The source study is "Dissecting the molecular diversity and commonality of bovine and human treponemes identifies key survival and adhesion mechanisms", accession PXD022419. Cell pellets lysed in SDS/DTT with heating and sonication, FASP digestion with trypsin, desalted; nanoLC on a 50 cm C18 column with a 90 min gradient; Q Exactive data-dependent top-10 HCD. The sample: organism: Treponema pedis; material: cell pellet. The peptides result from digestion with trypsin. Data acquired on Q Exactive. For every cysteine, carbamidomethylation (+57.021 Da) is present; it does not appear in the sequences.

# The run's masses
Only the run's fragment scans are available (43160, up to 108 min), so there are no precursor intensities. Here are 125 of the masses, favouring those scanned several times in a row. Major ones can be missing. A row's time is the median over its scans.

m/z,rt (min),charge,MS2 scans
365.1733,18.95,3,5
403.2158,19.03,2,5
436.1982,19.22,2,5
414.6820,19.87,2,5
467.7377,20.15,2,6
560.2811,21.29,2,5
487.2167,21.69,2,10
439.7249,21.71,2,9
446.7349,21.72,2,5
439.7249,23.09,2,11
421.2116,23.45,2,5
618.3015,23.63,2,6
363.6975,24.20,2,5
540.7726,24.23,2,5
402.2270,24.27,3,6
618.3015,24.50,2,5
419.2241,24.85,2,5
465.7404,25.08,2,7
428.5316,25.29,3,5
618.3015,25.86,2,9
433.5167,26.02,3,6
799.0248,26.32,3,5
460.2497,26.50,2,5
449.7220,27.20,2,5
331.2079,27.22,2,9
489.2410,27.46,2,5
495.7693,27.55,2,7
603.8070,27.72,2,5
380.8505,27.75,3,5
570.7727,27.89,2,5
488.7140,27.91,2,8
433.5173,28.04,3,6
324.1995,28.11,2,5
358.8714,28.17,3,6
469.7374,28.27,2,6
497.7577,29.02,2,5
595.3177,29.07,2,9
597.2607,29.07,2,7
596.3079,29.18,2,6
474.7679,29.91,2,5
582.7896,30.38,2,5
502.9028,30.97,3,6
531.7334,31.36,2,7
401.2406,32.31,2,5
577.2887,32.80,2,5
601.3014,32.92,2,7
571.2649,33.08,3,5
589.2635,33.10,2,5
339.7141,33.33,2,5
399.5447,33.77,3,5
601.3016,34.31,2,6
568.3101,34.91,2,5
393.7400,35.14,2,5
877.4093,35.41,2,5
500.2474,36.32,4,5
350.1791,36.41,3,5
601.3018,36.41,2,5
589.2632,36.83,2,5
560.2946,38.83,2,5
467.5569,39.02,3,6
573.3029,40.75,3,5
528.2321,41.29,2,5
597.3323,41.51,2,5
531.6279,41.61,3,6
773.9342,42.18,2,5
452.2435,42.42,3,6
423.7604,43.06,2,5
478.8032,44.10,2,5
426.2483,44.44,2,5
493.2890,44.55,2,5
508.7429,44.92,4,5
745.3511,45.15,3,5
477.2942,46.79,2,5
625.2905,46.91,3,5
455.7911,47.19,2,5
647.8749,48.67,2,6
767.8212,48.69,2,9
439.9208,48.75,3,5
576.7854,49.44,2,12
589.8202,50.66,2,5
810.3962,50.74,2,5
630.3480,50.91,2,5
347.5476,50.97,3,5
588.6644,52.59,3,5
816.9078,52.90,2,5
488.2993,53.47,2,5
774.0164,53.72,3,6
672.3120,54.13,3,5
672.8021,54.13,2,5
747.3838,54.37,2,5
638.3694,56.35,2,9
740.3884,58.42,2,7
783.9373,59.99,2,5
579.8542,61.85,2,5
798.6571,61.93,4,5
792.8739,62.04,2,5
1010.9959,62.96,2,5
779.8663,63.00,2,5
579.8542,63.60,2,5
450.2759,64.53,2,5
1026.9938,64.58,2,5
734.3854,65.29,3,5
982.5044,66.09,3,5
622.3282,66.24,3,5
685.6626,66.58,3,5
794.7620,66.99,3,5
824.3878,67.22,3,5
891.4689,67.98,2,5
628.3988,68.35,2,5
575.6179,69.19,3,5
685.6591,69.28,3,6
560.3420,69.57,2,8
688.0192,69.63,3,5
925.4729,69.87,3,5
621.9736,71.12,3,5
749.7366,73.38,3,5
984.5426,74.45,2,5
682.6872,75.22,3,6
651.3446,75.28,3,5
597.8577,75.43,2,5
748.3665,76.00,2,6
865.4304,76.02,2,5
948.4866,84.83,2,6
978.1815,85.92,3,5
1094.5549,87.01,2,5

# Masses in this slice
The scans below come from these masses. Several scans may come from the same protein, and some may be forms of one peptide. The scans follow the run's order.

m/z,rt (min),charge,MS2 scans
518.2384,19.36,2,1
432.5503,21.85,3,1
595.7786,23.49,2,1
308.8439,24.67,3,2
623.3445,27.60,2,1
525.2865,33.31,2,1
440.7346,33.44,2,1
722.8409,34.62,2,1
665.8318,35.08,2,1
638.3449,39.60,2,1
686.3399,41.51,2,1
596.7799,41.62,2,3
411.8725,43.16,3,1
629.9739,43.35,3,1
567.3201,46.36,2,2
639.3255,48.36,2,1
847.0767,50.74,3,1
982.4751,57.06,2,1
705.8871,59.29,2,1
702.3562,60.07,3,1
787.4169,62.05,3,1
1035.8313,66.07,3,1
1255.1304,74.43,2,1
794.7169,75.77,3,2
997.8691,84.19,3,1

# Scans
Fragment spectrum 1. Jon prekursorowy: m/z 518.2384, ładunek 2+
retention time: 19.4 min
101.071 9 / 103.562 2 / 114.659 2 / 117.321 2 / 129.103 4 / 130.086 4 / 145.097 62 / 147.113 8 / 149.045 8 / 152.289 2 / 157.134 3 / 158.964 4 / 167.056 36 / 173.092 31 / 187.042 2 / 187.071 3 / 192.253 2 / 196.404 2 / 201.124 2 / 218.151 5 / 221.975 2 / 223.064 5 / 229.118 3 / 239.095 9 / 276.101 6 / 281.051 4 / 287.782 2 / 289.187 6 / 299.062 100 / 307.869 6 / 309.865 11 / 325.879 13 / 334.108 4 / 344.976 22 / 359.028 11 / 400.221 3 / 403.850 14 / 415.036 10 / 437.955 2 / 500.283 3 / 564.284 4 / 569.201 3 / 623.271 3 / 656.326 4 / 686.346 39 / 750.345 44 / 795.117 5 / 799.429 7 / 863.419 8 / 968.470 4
Candidate: IDEEMEAAK
Confidence: 55%
From: V-type ATP synthase subunit D (atpD, A0A1H9J1H9, Treponema bryantii), if the peptide is right
Annotated peaks:
ion	m/z
y1	147.11
y2	218.15
y3	289.19
b2	229.12
y1-18	129.10
y1-17	130.09
y4-18	400.22
a2	201.12

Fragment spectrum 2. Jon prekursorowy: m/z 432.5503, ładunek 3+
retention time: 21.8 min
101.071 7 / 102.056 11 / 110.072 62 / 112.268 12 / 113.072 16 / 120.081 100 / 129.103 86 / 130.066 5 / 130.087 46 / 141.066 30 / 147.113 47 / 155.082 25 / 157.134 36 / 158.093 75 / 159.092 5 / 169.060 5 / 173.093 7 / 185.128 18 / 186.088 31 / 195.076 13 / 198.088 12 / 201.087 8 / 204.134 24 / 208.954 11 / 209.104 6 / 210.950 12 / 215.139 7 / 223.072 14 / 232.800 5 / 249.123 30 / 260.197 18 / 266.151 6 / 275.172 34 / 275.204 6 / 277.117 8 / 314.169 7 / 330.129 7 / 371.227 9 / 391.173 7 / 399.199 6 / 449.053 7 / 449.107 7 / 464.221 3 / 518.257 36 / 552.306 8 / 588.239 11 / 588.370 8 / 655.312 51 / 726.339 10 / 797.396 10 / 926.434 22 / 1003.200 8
Candidate: NAAIEAAHAGDAGK
Confidence: 99%
From: Methyl-accepting chemotaxis protein (TPE_1408, S5ZZV9, Treponema pedis)
Annotated peaks:
ion	m/z
y1	147.11
y2	204.13
y3	275.17
y6	518.26
y7	655.31
y9	797.40
y9^2	399.20
y10	926.43
b2	186.09
y1-18	129.10
y1-17	130.09
b2-17	169.06
a2	158.09
internal AI-28	157.13
internal EA-28	173.09
internal AI	185.13
internal EA	201.09
internal AH	209.10
internal AIE	314.17
immonium E	102.06
immonium H	110.07

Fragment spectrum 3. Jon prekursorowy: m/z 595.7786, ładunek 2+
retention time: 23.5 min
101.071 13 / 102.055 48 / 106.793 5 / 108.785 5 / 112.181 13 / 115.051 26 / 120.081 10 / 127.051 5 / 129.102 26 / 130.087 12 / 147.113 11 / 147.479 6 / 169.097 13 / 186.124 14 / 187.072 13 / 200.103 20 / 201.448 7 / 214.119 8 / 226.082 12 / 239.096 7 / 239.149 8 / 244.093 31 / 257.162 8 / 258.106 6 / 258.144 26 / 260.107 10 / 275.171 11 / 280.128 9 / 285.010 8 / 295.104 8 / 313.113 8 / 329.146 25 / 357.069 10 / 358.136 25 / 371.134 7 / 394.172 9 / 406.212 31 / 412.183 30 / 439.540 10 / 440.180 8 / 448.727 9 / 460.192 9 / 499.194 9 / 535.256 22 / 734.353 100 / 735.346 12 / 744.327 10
Candidate: GGENVAQEMQK
Confidence: 99%
From: Methyl-accepting chemotaxis protein (TPE_1408, S5ZZV9, Treponema pedis)
Annotated peaks:
ion	m/z
y1	147.11
y2	275.17
y3	406.21
y4	535.26
y6	734.35
b2	115.05
b3	244.09
b4	358.14
y1-18	129.10
y1-17	130.09
y2-18	257.16
y2-17	258.14
b3-18	226.08
b5-17	440.18
internal NV-28	186.12
internal GE	187.07
internal AQ	200.10
internal NV	214.12
internal MQ	260.11
internal AQE	329.15
immonium Q	101.07
immonium E	102.06

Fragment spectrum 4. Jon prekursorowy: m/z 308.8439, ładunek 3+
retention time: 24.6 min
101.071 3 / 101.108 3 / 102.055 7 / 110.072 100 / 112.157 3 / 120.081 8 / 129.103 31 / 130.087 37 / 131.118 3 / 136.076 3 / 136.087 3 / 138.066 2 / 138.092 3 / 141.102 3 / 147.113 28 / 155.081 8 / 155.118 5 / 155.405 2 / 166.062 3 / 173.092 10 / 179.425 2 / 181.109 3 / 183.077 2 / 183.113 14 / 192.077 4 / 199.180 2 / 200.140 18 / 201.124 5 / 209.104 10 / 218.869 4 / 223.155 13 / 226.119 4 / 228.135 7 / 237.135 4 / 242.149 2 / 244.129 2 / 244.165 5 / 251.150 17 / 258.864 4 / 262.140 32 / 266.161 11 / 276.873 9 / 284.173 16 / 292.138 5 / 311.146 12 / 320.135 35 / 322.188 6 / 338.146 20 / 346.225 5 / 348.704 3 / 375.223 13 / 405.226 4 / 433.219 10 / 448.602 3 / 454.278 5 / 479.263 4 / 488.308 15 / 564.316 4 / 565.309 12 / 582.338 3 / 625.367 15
Candidate: VEAHLIDK
Confidence: 90%
Close rivals: IADHLIDK (5%)
From: Methyl-accepting chemotaxis protein (TPE_1408, S5ZZV9, Treponema pedis)
Annotated peaks (first sequence):
ion	m/z
y1	147.11
y2	262.14
y3	375.22
y4	488.31
y5	625.37
y6^2	348.70
y1-18	129.10
y1-17	130.09
y2-18	244.13
a2	201.12
internal AH-28	181.11
internal AH	209.10
internal HL-28	223.16
internal HL	251.15
internal EAH-18	320.14
internal AHL	322.19
internal EAH	338.15
internal HLID	479.26
immonium K	101.11
immonium E	102.06
immonium H	110.07

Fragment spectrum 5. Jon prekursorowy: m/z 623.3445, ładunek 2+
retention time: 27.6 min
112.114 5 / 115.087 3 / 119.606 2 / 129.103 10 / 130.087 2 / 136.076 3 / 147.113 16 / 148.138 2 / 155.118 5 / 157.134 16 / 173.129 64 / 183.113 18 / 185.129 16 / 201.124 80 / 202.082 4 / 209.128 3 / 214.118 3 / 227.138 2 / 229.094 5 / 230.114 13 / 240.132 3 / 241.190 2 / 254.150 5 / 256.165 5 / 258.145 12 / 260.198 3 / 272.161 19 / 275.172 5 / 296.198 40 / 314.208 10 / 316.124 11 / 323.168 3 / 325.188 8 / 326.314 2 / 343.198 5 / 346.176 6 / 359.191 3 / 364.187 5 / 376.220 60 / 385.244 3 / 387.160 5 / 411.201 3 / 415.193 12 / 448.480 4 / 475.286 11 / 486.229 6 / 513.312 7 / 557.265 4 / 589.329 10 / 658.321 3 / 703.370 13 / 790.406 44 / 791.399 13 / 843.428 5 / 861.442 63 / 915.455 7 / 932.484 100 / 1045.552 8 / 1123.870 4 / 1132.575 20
Candidate: ISIAASNNVTQK
Confidence: 99%
From: Methyl-accepting chemotaxis protein (TPE_1408, S5ZZV9, Treponema pedis)
Annotated peaks:
ion	m/z
y1	147.11
y2	275.17
y3	376.22
y4	475.29
y5	589.33
y6	703.37
y7	790.41
y8	861.44
y9	932.48
y10	1045.55
b2	201.12
b3	314.21
b4	385.24
y1-18	129.10
y1-17	130.09
y2-17	258.15
y3-17	359.19
y8-18	843.43
y9-17	915.46
b2-18	183.11
b3-18	296.20
a2	173.13
internal IA-28	157.13
internal IA	185.13
internal SN	202.08
internal NV	214.12
internal NN	229.09
internal TQ	230.11
internal SIA-18	254.15
internal IAA	256.17
internal SIA	272.16
internal SNN	316.12
internal SIAA	343.20
internal ASNN	387.16
internal SNNV	415.19

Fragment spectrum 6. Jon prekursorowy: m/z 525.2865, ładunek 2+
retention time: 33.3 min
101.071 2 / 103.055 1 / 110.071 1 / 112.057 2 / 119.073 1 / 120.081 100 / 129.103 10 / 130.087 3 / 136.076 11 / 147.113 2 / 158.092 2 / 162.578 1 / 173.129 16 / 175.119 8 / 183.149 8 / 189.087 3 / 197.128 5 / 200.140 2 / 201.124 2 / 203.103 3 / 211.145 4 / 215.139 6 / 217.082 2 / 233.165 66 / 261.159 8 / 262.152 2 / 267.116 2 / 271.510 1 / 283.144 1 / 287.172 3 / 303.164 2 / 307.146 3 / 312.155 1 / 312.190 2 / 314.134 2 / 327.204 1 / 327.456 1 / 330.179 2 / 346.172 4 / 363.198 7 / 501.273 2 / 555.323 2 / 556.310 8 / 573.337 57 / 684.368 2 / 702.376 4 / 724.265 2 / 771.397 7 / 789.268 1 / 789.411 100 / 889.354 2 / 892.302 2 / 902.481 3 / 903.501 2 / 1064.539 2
Candidate: FISEPITSR
Confidence: 99%
From: Methyl-accepting chemotaxis protein (TPE_1408, S5ZZV9, Treponema pedis)
Annotated peaks:
ion	m/z
y1	175.12
y2	262.15
y3	363.20
y5	573.34
y5^2	287.17
y6	702.38
y7	789.41
y8	902.48
b2	261.16
y1-17	158.09
y3-17	346.17
y5-18	555.32
y5-17	556.31
y6-18	684.37
y7-18	771.40
b3-18	330.18
a2	233.17
internal IS-28	173.13
internal PI-28	183.15
internal TS	189.09
internal IT-18	197.13
internal IS	201.12
internal PI	211.15
internal IT	215.14
internal SE	217.08
internal PIT	312.19
internal SEP	314.13
immonium F	120.08

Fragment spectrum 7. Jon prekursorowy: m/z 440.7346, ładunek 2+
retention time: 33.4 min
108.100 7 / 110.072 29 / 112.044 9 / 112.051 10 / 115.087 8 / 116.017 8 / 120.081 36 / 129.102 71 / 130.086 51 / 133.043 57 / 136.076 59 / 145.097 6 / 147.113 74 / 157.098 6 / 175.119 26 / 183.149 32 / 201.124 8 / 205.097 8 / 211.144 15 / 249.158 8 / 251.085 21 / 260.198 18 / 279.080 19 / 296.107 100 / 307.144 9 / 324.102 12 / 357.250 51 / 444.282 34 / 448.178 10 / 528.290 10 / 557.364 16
Candidate: CYLSPIK
Confidence: 99%
From: Acetyltransferase (TPE_2267, S6A4T0, Treponema pedis)
Annotated peaks:
ion	m/z
y1	147.11
y2	260.20
y3	357.25
y4	444.28
y5	557.36
b2	324.10
y1-18	129.10
y1-17	130.09
a1	133.04
a2	296.11
internal PI-28	183.15
internal LS	201.12
internal PI	211.14
immonium Y	136.08

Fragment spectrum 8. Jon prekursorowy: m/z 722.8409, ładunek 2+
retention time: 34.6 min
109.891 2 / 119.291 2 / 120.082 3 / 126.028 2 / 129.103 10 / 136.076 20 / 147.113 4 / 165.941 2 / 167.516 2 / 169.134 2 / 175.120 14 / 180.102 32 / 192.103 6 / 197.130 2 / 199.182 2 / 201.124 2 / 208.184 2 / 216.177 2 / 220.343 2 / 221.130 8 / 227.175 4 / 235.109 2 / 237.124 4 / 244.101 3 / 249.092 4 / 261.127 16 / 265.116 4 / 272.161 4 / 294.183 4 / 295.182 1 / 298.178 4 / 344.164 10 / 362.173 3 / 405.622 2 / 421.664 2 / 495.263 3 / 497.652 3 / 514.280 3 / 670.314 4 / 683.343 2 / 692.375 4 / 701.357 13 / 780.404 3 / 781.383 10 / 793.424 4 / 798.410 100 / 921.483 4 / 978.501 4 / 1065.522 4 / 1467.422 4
Candidate: YTDSGQTVFVGDR
Confidence: 99%
From: Methyl-accepting chemotaxis protein (TPE_1408, S5ZZV9, Treponema pedis)
Annotated peaks:
ion	m/z
y1	175.12
y6	692.38
y7	793.42
y8	921.48
y9	978.50
b2	265.12
a2	237.12
immonium F	120.08
immonium Y	136.08

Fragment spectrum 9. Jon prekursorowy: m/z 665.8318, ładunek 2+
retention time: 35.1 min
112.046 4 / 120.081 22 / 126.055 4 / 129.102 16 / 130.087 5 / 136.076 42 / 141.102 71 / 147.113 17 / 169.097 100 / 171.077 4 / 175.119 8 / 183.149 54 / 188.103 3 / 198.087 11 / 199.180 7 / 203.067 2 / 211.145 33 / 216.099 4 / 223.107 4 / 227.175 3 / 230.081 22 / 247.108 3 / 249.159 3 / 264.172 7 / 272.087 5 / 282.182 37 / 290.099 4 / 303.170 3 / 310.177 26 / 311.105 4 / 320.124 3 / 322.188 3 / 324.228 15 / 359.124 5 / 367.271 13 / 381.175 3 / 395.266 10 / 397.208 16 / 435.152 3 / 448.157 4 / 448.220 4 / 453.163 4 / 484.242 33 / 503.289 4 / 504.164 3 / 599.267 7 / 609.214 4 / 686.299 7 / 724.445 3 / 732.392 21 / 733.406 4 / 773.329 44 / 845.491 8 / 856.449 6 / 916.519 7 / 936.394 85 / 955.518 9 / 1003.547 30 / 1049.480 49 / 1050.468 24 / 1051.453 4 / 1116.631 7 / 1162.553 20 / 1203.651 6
Candidate: APILYSSDSSYK
Confidence: 99%
From: Methyl-accepting chemotaxis protein (TPE_1408, S5ZZV9, Treponema pedis)
Annotated peaks:
ion	m/z
y1	147.11
y2	310.18
y3	397.21
y4	484.24
y5	599.27
y6	686.30
y7	773.33
y8	936.39
y9	1049.48
y10	1162.55
b2	169.10
b3	282.18
b4	395.27
b7	732.39
y1-18	129.10
y1-17	130.09
b3-18	264.17
a2	141.10
a4	367.27
internal PI-28	183.15
internal IL-28	199.18
internal SD	203.07
internal PI	211.15
internal IL	227.18
internal SSD-18	272.09
internal SSD	290.10
internal PIL	324.23
internal YSSD	453.16
immonium Y	136.08

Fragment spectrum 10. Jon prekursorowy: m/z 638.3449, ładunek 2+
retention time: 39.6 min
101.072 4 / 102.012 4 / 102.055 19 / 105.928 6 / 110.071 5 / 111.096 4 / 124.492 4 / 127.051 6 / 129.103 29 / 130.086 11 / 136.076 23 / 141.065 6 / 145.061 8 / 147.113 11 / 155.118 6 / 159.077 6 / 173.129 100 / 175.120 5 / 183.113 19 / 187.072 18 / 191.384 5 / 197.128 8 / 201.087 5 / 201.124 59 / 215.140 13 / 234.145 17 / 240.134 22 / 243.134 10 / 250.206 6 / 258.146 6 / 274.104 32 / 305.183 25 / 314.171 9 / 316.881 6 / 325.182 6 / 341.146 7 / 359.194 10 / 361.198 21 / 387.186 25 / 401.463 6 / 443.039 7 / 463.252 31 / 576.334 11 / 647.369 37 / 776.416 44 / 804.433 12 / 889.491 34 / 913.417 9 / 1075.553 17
Candidate: LSGEIEALSAASK
Confidence: 99%
From: Methyl-accepting chemotaxis protein (TPE_1408, S5ZZV9, Treponema pedis)
Annotated peaks:
ion	m/z
y1	147.11
y2	234.15
y3	305.18
y5	463.25
y6	576.33
y7	647.37
y8	776.42
y9	889.49
y11	1075.55
b2	201.12
b3	258.15
b4	387.19
y1-18	129.10
y1-17	130.09
y4-17	359.19
b2-18	183.11
b3-18	240.13
a2	173.13
internal SG-18	127.05
internal SA-18	141.07
internal SG	145.06
internal SA	159.08
internal GE	187.07
internal EA	201.09
internal EI-28	215.14
internal EI	243.13
internal SGE	274.10
internal IEA	314.17
immonium E	102.06

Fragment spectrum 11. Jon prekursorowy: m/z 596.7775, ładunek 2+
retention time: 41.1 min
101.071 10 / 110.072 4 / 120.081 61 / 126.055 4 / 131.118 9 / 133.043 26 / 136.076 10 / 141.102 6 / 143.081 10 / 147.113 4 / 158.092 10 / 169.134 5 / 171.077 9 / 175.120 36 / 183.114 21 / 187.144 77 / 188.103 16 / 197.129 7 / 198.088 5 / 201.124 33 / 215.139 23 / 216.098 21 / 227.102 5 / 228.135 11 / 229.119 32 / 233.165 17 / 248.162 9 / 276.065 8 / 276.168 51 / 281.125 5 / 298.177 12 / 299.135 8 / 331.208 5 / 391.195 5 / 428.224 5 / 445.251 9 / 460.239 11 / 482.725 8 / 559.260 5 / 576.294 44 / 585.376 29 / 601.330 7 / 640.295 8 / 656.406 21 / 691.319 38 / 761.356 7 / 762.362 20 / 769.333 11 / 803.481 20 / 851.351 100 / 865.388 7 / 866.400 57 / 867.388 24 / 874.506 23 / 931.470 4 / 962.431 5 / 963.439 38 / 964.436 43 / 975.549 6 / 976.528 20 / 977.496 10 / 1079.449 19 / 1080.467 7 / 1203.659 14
Candidate: LDICDMNGVR
Confidence: 99%
From: Methyl-accepting chemotaxis protein (TPE_1408, S5ZZV9, Treponema pedis)
Annotated peaks:
ion	m/z
y1	175.12
y3	331.21
y4	445.25
y5	576.29
y6	691.32
y7	851.35
y8	964.44
y8^2	482.73
y9	1079.45
b2	229.12
y1-17	158.09
y4-17	428.22
y5-17	559.26
a2	201.12
immonium C(cam)	133.04

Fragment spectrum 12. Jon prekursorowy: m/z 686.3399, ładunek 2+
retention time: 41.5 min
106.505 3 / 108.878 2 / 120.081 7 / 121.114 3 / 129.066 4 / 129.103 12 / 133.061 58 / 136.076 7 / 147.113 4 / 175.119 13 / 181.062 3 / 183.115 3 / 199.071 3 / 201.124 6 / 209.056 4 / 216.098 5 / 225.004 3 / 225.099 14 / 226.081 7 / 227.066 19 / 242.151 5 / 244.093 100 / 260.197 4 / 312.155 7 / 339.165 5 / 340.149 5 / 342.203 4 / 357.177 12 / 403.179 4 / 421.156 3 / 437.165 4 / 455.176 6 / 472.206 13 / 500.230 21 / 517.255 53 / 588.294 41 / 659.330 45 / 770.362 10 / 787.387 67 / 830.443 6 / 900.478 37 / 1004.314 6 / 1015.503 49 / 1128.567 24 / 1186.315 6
Candidate: DQLDIQAAPNMR
Confidence: 99%
From: Outer membrane protein beta-barrel domain-containing protein (TPE_2800, S5ZRD7, Treponema pedis)
Annotated peaks:
ion	m/z
y1	175.12
y4	517.26
y5	588.29
y6	659.33
y7	787.39
y8	900.48
y9	1015.50
b2	244.09
b3	357.18
b4	472.21
y3-17	403.18
y4-17	500.23
y7-17	770.36
b2-18	226.08
b2-17	227.07
b3-18	339.17
b3-17	340.15
b4-17	455.18
a2	216.10
internal QL	242.15
internal LDI	342.20

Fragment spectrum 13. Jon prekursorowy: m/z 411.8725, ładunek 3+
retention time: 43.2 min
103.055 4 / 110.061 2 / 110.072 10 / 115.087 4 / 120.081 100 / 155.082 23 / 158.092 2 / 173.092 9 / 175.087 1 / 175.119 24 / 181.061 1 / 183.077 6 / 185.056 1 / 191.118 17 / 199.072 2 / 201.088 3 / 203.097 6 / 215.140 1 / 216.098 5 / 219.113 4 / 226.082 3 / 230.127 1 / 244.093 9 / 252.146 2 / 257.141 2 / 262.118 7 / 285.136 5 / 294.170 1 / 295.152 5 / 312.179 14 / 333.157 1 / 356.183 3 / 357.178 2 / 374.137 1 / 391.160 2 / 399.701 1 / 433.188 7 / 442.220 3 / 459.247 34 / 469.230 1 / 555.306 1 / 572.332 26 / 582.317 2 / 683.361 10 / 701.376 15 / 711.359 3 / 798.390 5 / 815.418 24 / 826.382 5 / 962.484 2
Candidate: EAAFNELFHR
Confidence: 99%
From: Methyl-accepting chemotaxis protein (TPE_1408, S5ZZV9, Treponema pedis)
Annotated peaks:
ion	m/z
y1	175.12
y2	312.18
y3	459.25
y3^2	230.13
y4	572.33
y5	701.38
y6	815.42
y7	962.48
b2	201.09
y1-17	158.09
y2-18	294.17
y2-17	295.15
y3-17	442.22
y4-17	555.31
y5-18	683.36
y6-17	798.39
y6-17^2	399.70
b2-18	183.08
a2	173.09
internal AF-28	191.12
internal NE-28	216.10
internal AF	219.11
internal NE-18	226.08
internal NE	244.09
internal FH-28	257.14
internal FN	262.12
internal FH	285.14
internal AFN	333.16
internal NEL	357.18
internal FNE	391.16
immonium H	110.07
immonium F	120.08

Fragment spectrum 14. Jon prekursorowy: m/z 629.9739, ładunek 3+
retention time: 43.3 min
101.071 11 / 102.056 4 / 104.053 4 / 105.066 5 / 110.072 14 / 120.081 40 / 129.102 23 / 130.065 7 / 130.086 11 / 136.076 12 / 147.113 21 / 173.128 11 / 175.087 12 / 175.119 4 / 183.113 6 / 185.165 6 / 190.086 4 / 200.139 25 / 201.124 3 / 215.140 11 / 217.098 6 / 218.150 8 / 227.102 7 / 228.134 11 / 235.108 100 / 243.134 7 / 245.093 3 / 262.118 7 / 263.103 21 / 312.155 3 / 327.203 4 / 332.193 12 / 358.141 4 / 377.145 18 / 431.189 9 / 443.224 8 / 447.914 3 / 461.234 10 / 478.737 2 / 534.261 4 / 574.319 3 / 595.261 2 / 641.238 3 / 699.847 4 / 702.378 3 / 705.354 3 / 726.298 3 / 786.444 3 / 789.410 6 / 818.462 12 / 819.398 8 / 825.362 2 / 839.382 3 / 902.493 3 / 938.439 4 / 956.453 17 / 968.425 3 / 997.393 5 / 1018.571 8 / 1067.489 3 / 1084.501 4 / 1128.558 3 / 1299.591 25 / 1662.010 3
Candidate: DFNLVSQQHNMIENAK
Confidence: 99%
From: Methyl-accepting chemotaxis protein (TPE_1408, S5ZZV9, Treponema pedis)
Annotated peaks:
ion	m/z
y1	147.11
y2	218.15
y3	332.19
y4	461.23
y5	574.32
y6	705.35
y7	819.40
y8	956.45
y8^2	478.74
y9	1084.50
y11	1299.59
y12^2	699.85
b2	263.10
b3	377.15
y1-18	129.10
y1-17	130.09
y2-18	200.14
y2-17	201.12
y4-18	443.22
y8-18	938.44
y9-17	1067.49
y9-17^2	534.26
b2-18	245.09
a2	235.11
internal IE-28	215.14
internal NL	228.13
internal IE	243.13
internal FN	262.12
internal NLV	327.20
immonium Q	101.07
immonium E	102.06
immonium M	104.05
immonium H	110.07
immonium F	120.08
Looks chimeric with: MPEISGEEVLR [z=2] - y1 175.12, b3 358.14, y6 702.38, y7 789.41, y8 902.49

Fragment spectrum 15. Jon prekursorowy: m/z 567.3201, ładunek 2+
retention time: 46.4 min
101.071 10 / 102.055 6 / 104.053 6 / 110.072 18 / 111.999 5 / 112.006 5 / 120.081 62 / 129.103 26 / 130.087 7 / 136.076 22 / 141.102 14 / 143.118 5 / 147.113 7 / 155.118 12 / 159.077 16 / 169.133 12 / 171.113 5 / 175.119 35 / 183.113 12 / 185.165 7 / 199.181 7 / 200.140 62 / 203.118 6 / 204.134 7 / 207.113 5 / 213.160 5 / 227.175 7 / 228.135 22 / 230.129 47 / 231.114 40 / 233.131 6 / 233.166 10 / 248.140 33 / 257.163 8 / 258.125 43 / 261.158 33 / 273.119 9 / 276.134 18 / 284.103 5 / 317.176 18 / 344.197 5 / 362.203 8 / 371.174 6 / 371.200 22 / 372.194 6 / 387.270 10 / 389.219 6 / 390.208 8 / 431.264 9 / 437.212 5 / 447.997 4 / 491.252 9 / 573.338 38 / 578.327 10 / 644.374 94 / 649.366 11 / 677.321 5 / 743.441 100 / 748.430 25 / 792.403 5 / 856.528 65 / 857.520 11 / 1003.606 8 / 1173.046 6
Candidate: SANLGIFIGNK
Confidence: 99%
From: Acetyltransferase (TPE_2267, S6A4T0, Treponema pedis)
Annotated peaks:
ion	m/z
y1	147.11
y2	261.16
y4	431.26
y5	578.33
y7	748.43
b2	159.08
b3	273.12
y1-18	129.10
y1-17	130.09
immonium F	120.08
Looks chimeric with: QFIVAGEIVR [z=2] - y1 175.12, b2 276.13, y3 387.27, b3 389.22, y5 573.34, y6 644.37, y7 743.44, y8 856.53

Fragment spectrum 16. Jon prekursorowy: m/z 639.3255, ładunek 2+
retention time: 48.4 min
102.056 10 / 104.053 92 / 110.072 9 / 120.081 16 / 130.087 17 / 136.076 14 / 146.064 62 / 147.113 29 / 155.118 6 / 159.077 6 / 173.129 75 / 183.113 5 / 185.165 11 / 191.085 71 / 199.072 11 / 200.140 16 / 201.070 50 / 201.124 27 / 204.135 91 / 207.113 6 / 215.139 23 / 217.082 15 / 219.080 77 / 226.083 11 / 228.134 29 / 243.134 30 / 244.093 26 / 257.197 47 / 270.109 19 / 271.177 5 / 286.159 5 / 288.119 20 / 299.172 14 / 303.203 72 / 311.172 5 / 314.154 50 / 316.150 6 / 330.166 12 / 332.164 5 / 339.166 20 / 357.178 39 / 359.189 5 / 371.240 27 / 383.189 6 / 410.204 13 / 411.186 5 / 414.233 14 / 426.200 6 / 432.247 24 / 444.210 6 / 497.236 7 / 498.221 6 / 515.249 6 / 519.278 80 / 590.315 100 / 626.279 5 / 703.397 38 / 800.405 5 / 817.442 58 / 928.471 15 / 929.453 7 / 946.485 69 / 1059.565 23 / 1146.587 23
Candidate: MSIENLASEVGK
Confidence: 99%
From: Methyl-accepting chemotaxis protein (TPE_1408, S5ZZV9, Treponema pedis)
Annotated peaks:
ion	m/z
y1	147.11
y2	204.14
y3	303.20
y4	432.25
y5	519.28
y6	590.32
y7	703.40
y8	817.44
y9	946.49
y10	1059.57
b2	219.08
b3	332.16
y1-17	130.09
y4-18	414.23
y9-18	928.47
y9-17	929.45
b2-18	201.07
b3-18	314.15
a2	191.09
internal AS	159.08
internal SI-28	173.13
internal SI-18	183.11
internal SE-18	199.07
internal NL-28	200.14
internal SI	201.12
internal IE-28	215.14
internal SE	217.08
internal EN-18	226.08
internal NL	228.13
internal IE	243.13
internal EN	244.09
internal ASE-18	270.11
internal ASE	288.12
internal NLA	299.17
internal SEV	316.15
internal SIE	330.17
internal IEN-18	339.17
internal IEN	357.18
internal SIEN	444.21
immonium E	102.06
immonium M	104.05

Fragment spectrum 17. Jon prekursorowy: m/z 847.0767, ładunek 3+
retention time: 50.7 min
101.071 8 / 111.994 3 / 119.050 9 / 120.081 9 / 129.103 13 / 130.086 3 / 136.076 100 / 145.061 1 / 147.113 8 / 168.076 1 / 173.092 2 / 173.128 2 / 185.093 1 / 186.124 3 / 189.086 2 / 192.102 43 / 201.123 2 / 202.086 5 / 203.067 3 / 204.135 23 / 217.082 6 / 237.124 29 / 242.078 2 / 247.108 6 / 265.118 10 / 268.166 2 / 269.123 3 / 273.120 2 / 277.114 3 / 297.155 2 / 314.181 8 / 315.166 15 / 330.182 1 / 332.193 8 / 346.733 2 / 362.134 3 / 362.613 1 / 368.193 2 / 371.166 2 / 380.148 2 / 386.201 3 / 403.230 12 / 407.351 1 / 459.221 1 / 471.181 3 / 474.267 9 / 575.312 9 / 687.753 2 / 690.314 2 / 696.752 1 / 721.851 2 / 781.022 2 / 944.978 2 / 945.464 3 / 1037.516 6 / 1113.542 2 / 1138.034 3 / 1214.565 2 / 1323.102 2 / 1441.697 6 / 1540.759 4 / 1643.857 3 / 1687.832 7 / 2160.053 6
Candidate: YTDSGQTVFVGDRDFYLTAAQGK
Confidence: 99%
From: Methyl-accepting chemotaxis protein (TPE_1408, S5ZZV9, Treponema pedis)
Annotated peaks:
ion	m/z
y1	147.11
y2	204.14
y3	332.19
y4	403.23
y5	474.27
y6	575.31
y10	1113.54
y13	1441.70
y14	1540.76
y15	1687.83
y20	2160.05
y21^2	1138.03
b2	265.12
b3	380.15
y1-18	129.10
y1-17	130.09
y2-18	186.12
y3-18	314.18
y3-17	315.17
y4-17	386.20
b2-18	247.11
b3-18	362.13
a2	237.12
internal SG	145.06
internal TA	173.09
internal TV-28	173.13
internal TD-28	189.09
internal TV	201.12
internal DS	203.07
internal TD	217.08
internal SGQ	273.12
immonium Q	101.07
immonium F	120.08
immonium Y	136.08

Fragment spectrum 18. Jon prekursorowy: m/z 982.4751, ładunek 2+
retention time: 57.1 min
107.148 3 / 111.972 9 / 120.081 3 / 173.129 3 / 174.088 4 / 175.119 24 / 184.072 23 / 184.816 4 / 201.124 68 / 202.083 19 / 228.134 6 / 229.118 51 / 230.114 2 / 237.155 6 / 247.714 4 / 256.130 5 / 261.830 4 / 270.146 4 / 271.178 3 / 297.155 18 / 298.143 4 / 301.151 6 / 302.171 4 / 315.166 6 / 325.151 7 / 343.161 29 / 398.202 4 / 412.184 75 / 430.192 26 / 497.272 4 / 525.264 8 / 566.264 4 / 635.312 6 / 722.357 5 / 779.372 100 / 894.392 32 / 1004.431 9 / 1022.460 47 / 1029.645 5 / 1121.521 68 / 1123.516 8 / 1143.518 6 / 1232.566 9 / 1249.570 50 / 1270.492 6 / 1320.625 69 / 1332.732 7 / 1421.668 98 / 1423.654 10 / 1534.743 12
Candidate: DINSITAQVQDGSSEMLR
Confidence: 99%
From: Methyl-accepting chemotaxis protein (TPE_1408, S5ZZV9, Treponema pedis)
Annotated peaks:
ion	m/z
y1	175.12
y5	635.31
y6	722.36
y7	779.37
y8	894.39
y9	1022.46
y10	1121.52
y11	1249.57
y12	1320.63
y13	1421.67
y14	1534.74
b2	229.12
b3	343.16
b4	430.19
y2-17	271.18
y9-18	1004.43
y11-17	1232.57
b3-18	325.15
b4-18	412.18
b5-18	525.26
a2	201.12
a3	315.17
internal NS-28	174.09
internal NS-18	184.07
internal NS	202.08
internal IN	228.13
internal TAQ	301.15
internal SIT	302.17

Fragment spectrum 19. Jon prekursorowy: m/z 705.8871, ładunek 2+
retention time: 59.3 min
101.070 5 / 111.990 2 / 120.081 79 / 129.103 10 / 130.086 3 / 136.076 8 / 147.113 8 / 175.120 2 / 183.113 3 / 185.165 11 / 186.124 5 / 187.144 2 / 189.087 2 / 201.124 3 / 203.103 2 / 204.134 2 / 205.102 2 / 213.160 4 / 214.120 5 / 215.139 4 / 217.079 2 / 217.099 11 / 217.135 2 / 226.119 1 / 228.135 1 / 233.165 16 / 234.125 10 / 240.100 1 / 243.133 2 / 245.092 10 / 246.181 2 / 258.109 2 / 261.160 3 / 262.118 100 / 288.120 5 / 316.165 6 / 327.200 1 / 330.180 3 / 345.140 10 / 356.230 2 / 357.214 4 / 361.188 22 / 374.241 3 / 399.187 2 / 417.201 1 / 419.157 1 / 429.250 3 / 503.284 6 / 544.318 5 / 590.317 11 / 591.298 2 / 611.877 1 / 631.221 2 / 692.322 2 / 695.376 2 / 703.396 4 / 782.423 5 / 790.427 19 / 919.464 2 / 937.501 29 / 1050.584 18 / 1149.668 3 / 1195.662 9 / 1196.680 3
Candidate: FNVIFSLSEQVK
Confidence: 99%
From: Methyl-accepting chemotaxis protein (TPE_1408, S5ZZV9, Treponema pedis)
Annotated peaks:
ion	m/z
y1	147.11
y2	246.18
y3	374.24
y4	503.28
y5	590.32
y6	703.40
y7	790.43
y8	937.50
y9	1050.58
b2	262.12
b3	361.19
y1-18	129.10
y1-17	130.09
y3-18	356.23
y3-17	357.21
b2-17	245.09
a2	234.13
internal SL-18	183.11
internal VI-28	185.17
internal NV-28	186.12
internal SL	201.12
internal VI	213.16
internal NV	214.12
internal QV	228.14
internal IF-28	233.17
internal EQ-18	240.10
internal EQ	258.11
internal IF	261.16
internal SEQ	345.14
internal SLSE	417.20
immonium Q	101.07
immonium F	120.08

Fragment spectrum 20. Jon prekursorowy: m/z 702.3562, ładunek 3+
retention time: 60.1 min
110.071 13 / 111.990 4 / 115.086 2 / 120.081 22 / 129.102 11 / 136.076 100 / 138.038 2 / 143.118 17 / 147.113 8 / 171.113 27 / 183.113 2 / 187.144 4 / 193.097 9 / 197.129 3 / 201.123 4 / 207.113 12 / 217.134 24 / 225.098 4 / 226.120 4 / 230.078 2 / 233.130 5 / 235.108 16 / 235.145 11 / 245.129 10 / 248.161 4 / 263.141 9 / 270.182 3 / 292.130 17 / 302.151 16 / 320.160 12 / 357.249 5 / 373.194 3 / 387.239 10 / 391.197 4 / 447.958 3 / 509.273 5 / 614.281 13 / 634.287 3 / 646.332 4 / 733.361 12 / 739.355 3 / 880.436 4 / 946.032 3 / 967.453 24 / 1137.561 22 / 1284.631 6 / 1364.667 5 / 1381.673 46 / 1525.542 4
Candidate: IGVYAGYPFGISFSHNFTK
Confidence: 99%
From: Outer membrane protein beta-barrel domain-containing protein (TPE_2800, S5ZRD7, Treponema pedis)
Annotated peaks:
ion	m/z
y1	147.11
y2	248.16
y4	509.27
y5	646.33
y6	733.36
y7	880.44
y8	967.45
y10	1137.56
y11	1284.63
y12	1381.67
b2	171.11
b3	270.18
y1-18	129.10
y12-17	1364.67
a2	143.12
internal IS-18	183.11
internal IS	201.12
internal YA-28	207.11
internal PF-28	217.13
internal SH	225.10
internal YA	235.11
internal VY-28	235.15
internal PF	245.13
internal VY	263.14
internal YAG	292.13
internal PFG	302.15
internal GVY	320.16
internal GVYA	391.20
immonium H	110.07
immonium F	120.08
immonium Y	136.08

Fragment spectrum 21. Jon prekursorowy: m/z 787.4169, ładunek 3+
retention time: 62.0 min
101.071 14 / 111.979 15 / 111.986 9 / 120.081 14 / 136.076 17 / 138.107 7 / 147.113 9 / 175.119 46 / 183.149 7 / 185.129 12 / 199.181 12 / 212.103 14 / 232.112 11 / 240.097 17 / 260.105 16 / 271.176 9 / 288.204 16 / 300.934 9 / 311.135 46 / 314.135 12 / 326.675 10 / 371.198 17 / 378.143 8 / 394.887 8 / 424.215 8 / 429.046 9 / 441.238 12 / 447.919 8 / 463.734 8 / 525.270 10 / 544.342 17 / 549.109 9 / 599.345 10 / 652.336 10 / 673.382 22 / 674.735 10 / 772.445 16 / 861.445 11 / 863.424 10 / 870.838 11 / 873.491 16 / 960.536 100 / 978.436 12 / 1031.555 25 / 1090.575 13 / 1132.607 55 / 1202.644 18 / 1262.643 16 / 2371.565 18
Candidate: QQALTQAASVTETASTVEE(+14.02)IIR
Confidence: 40%
From: Methyl-accepting chemotaxis protein (TPE_1408, S5ZZV9, Treponema pedis), if the peptide is right
Annotated peaks:
ion	m/z
y1	175.12
y2	288.20
y4	544.34
y5	673.38
y6	772.45
y7	873.49
y8	960.54
y9	1031.56
y10	1132.61
b4	441.24
y2-17	271.18
b2-17	240.10
b3-17	311.14
b4-17	424.22
b5-17	525.27
b6-18	652.34
a1	101.07

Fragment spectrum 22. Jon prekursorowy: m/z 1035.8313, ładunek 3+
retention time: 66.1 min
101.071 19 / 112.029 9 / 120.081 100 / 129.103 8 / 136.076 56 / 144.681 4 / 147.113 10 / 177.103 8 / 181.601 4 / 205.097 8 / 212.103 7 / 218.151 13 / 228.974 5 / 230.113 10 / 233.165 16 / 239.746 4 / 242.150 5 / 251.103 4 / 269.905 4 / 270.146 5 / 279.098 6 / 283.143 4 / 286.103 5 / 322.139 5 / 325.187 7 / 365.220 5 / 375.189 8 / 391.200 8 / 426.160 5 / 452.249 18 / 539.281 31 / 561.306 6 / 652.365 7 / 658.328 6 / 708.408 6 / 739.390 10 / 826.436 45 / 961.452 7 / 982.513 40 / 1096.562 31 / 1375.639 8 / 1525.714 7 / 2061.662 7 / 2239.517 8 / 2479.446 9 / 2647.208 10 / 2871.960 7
Candidate: FLQTALNSSESSVGFYDYNGVSSISSFAK
Confidence: 90%
From: Methyl-accepting chemotaxis protein (TPE_1408, S5ZZV9, Treponema pedis)
Annotated peaks:
ion	m/z
y1	147.11
y2	218.15
y3	365.22
y4	452.25
y5	539.28
y5^2	270.15
y6	652.37
y7	739.39
y8	826.44
y10	982.51
y11	1096.56
b5	561.31
y1-18	129.10
a2	233.17
internal GF-28	177.10
internal GF	205.10
internal QT-18	212.10
internal QT	230.11
internal LQ	242.15
internal YD-28	251.10
internal YD	279.10
internal SSF	322.14
internal SSIS	375.19
internal SVGF	391.20
immonium Q	101.07
immonium F	120.08
immonium Y	136.08

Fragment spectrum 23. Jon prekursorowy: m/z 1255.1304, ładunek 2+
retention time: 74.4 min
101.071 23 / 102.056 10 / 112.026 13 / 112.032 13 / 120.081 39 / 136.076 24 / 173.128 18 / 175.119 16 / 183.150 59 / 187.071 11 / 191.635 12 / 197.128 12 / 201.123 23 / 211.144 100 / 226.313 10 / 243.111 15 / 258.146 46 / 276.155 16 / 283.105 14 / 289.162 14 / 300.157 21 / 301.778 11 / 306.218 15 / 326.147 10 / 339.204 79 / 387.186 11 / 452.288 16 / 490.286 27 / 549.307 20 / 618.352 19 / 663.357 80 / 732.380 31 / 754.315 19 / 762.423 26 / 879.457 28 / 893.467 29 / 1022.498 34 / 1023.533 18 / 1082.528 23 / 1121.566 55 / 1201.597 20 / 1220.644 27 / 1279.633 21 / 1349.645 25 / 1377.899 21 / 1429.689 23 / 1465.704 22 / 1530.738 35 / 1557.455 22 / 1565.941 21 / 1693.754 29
Candidate: LPLQGNDEITDLASYFNQTIEK
Confidence: 90%
From: Methyl-accepting chemotaxis protein (TPE_1408, S5ZZV9, Treponema pedis)
Annotated peaks:
ion	m/z
y2	276.16
y4	490.29
y5	618.35
y6	732.38
y7	879.46
b2	211.14
b4	452.29
y2-18	258.15
b3-18	306.22
a2	183.15
internal DLA	300.16
internal PLQ	339.20
internal DLAS	387.19
immonium Q	101.07
immonium E	102.06
immonium F	120.08
immonium Y	136.08

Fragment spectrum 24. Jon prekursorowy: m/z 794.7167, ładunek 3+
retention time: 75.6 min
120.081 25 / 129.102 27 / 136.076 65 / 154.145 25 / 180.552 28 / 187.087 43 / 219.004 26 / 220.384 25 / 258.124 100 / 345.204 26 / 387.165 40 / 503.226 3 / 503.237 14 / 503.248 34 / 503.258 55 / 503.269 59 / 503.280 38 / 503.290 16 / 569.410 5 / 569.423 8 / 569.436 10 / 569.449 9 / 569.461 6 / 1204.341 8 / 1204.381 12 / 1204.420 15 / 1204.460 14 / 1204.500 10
Candidate: none found

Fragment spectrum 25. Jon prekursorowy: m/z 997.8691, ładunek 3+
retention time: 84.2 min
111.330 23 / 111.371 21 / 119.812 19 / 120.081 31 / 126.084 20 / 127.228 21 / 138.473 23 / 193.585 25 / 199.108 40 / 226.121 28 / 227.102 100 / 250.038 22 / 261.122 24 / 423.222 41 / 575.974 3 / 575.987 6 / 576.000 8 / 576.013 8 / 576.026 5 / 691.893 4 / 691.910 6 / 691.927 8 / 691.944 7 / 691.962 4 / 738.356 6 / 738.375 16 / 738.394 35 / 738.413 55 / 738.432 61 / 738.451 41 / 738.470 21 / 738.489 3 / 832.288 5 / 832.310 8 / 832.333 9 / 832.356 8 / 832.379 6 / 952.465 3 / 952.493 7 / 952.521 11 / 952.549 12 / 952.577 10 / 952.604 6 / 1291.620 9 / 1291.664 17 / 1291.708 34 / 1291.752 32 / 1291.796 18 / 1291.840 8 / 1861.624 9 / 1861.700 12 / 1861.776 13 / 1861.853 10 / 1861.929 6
Candidate: unassigned

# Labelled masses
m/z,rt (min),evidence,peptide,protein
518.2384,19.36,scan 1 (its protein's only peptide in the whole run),IDEEMEAAK (uncertain),"atpD, if the peptide is right (rests on one peptide)"
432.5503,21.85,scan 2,NAAIEAAHAGDAGK,Methyl-accepting chemotaxis protein (S5ZZV9)
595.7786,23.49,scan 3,GGENVAQEMQK,Methyl-accepting chemotaxis protein (S5ZZV9)
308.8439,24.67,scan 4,VEAHLIDK,Methyl-accepting chemotaxis protein (S5ZZV9)
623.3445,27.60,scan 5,ISIAASNNVTQK,Methyl-accepting chemotaxis protein (S5ZZV9)
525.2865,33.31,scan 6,FISEPITSR,Methyl-accepting chemotaxis protein (S5ZZV9)
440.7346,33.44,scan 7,CYLSPIK,Acetyltransferase (S6A4T0)
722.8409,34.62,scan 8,YTDSGQTVFVGDR,Methyl-accepting chemotaxis protein (S5ZZV9)
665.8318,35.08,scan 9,APILYSSDSSYK,Methyl-accepting chemotaxis protein (S5ZZV9)
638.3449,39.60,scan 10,LSGEIEALSAASK,Methyl-accepting chemotaxis protein (S5ZZV9)
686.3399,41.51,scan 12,DQLDIQAAPNMR,Outer membrane protein beta-barrel domain-containing protein (S5ZRD7)
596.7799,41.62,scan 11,LDICDMNGVR,Methyl-accepting chemotaxis protein (S5ZZV9)
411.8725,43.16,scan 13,EAAFNELFHR,Methyl-accepting chemotaxis protein (S5ZZV9)
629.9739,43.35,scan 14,DFNLVSQQHNMIENAK,Methyl-accepting chemotaxis protein (S5ZZV9)
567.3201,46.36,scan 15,SANLGIFIGNK,Acetyltransferase (S6A4T0)
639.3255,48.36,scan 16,MSIENLASEVGK,Methyl-accepting chemotaxis protein (S5ZZV9)
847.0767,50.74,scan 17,YTDSGQTVFVGDRDFYLTAAQGK,Methyl-accepting chemotaxis protein (S5ZZV9)
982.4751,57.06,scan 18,DINSITAQVQDGSSEMLR,Methyl-accepting chemotaxis protein (S5ZZV9)
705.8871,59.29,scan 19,FNVIFSLSEQVK,Methyl-accepting chemotaxis protein (S5ZZV9)
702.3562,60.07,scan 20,IGVYAGYPFGISFSHNFTK,Outer membrane protein beta-barrel domain-containing protein (S5ZRD7)
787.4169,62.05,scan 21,QQALTQAASVTETASTVEE(+14.02)IIR (only a guess),"Methyl-accepting chemotaxis protein (S5ZZV9), if the peptide is right"
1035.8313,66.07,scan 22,FLQTALNSSESSVGFYDYNGVSSISSFAK,Methyl-accepting chemotaxis protein (S5ZZV9)
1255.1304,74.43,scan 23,LPLQGNDEITDLASYFNQTIEK,Methyl-accepting chemotaxis protein (S5ZZV9)
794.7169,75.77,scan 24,not assigned,-
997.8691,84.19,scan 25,not assigned,-

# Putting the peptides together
- Scans 2, 3, 4, 5, 6, 8, 9, 10, 11, 13, 14, 16, 17, 18, 19, 22 and 23: 17 peptides of Methyl-accepting chemotaxis protein (TPE_1408, S5ZZV9, Treponema pedis). These scans cover residues 42-49, 74-85, 94-136, 138-146, 208-223, 234-262, 337-358, 480-491, 519-532, 562-574, 580-591, 617-645 and 683-694 of its 697 residues. Scan 21 may belong here too.
- Scans 7 and 15: 2 peptides of Acetyltransferase (TPE_2267, S6A4T0, Treponema pedis). These scans cover residues 11-17 and 87-97 of its 182 residues.
- Scans 12 and 20: 2 peptides of Outer membrane protein beta-barrel domain-containing protein (TPE_2800, S5ZRD7, Treponema pedis). These scans cover residues 36-54 and 56-67 of its 186 residues.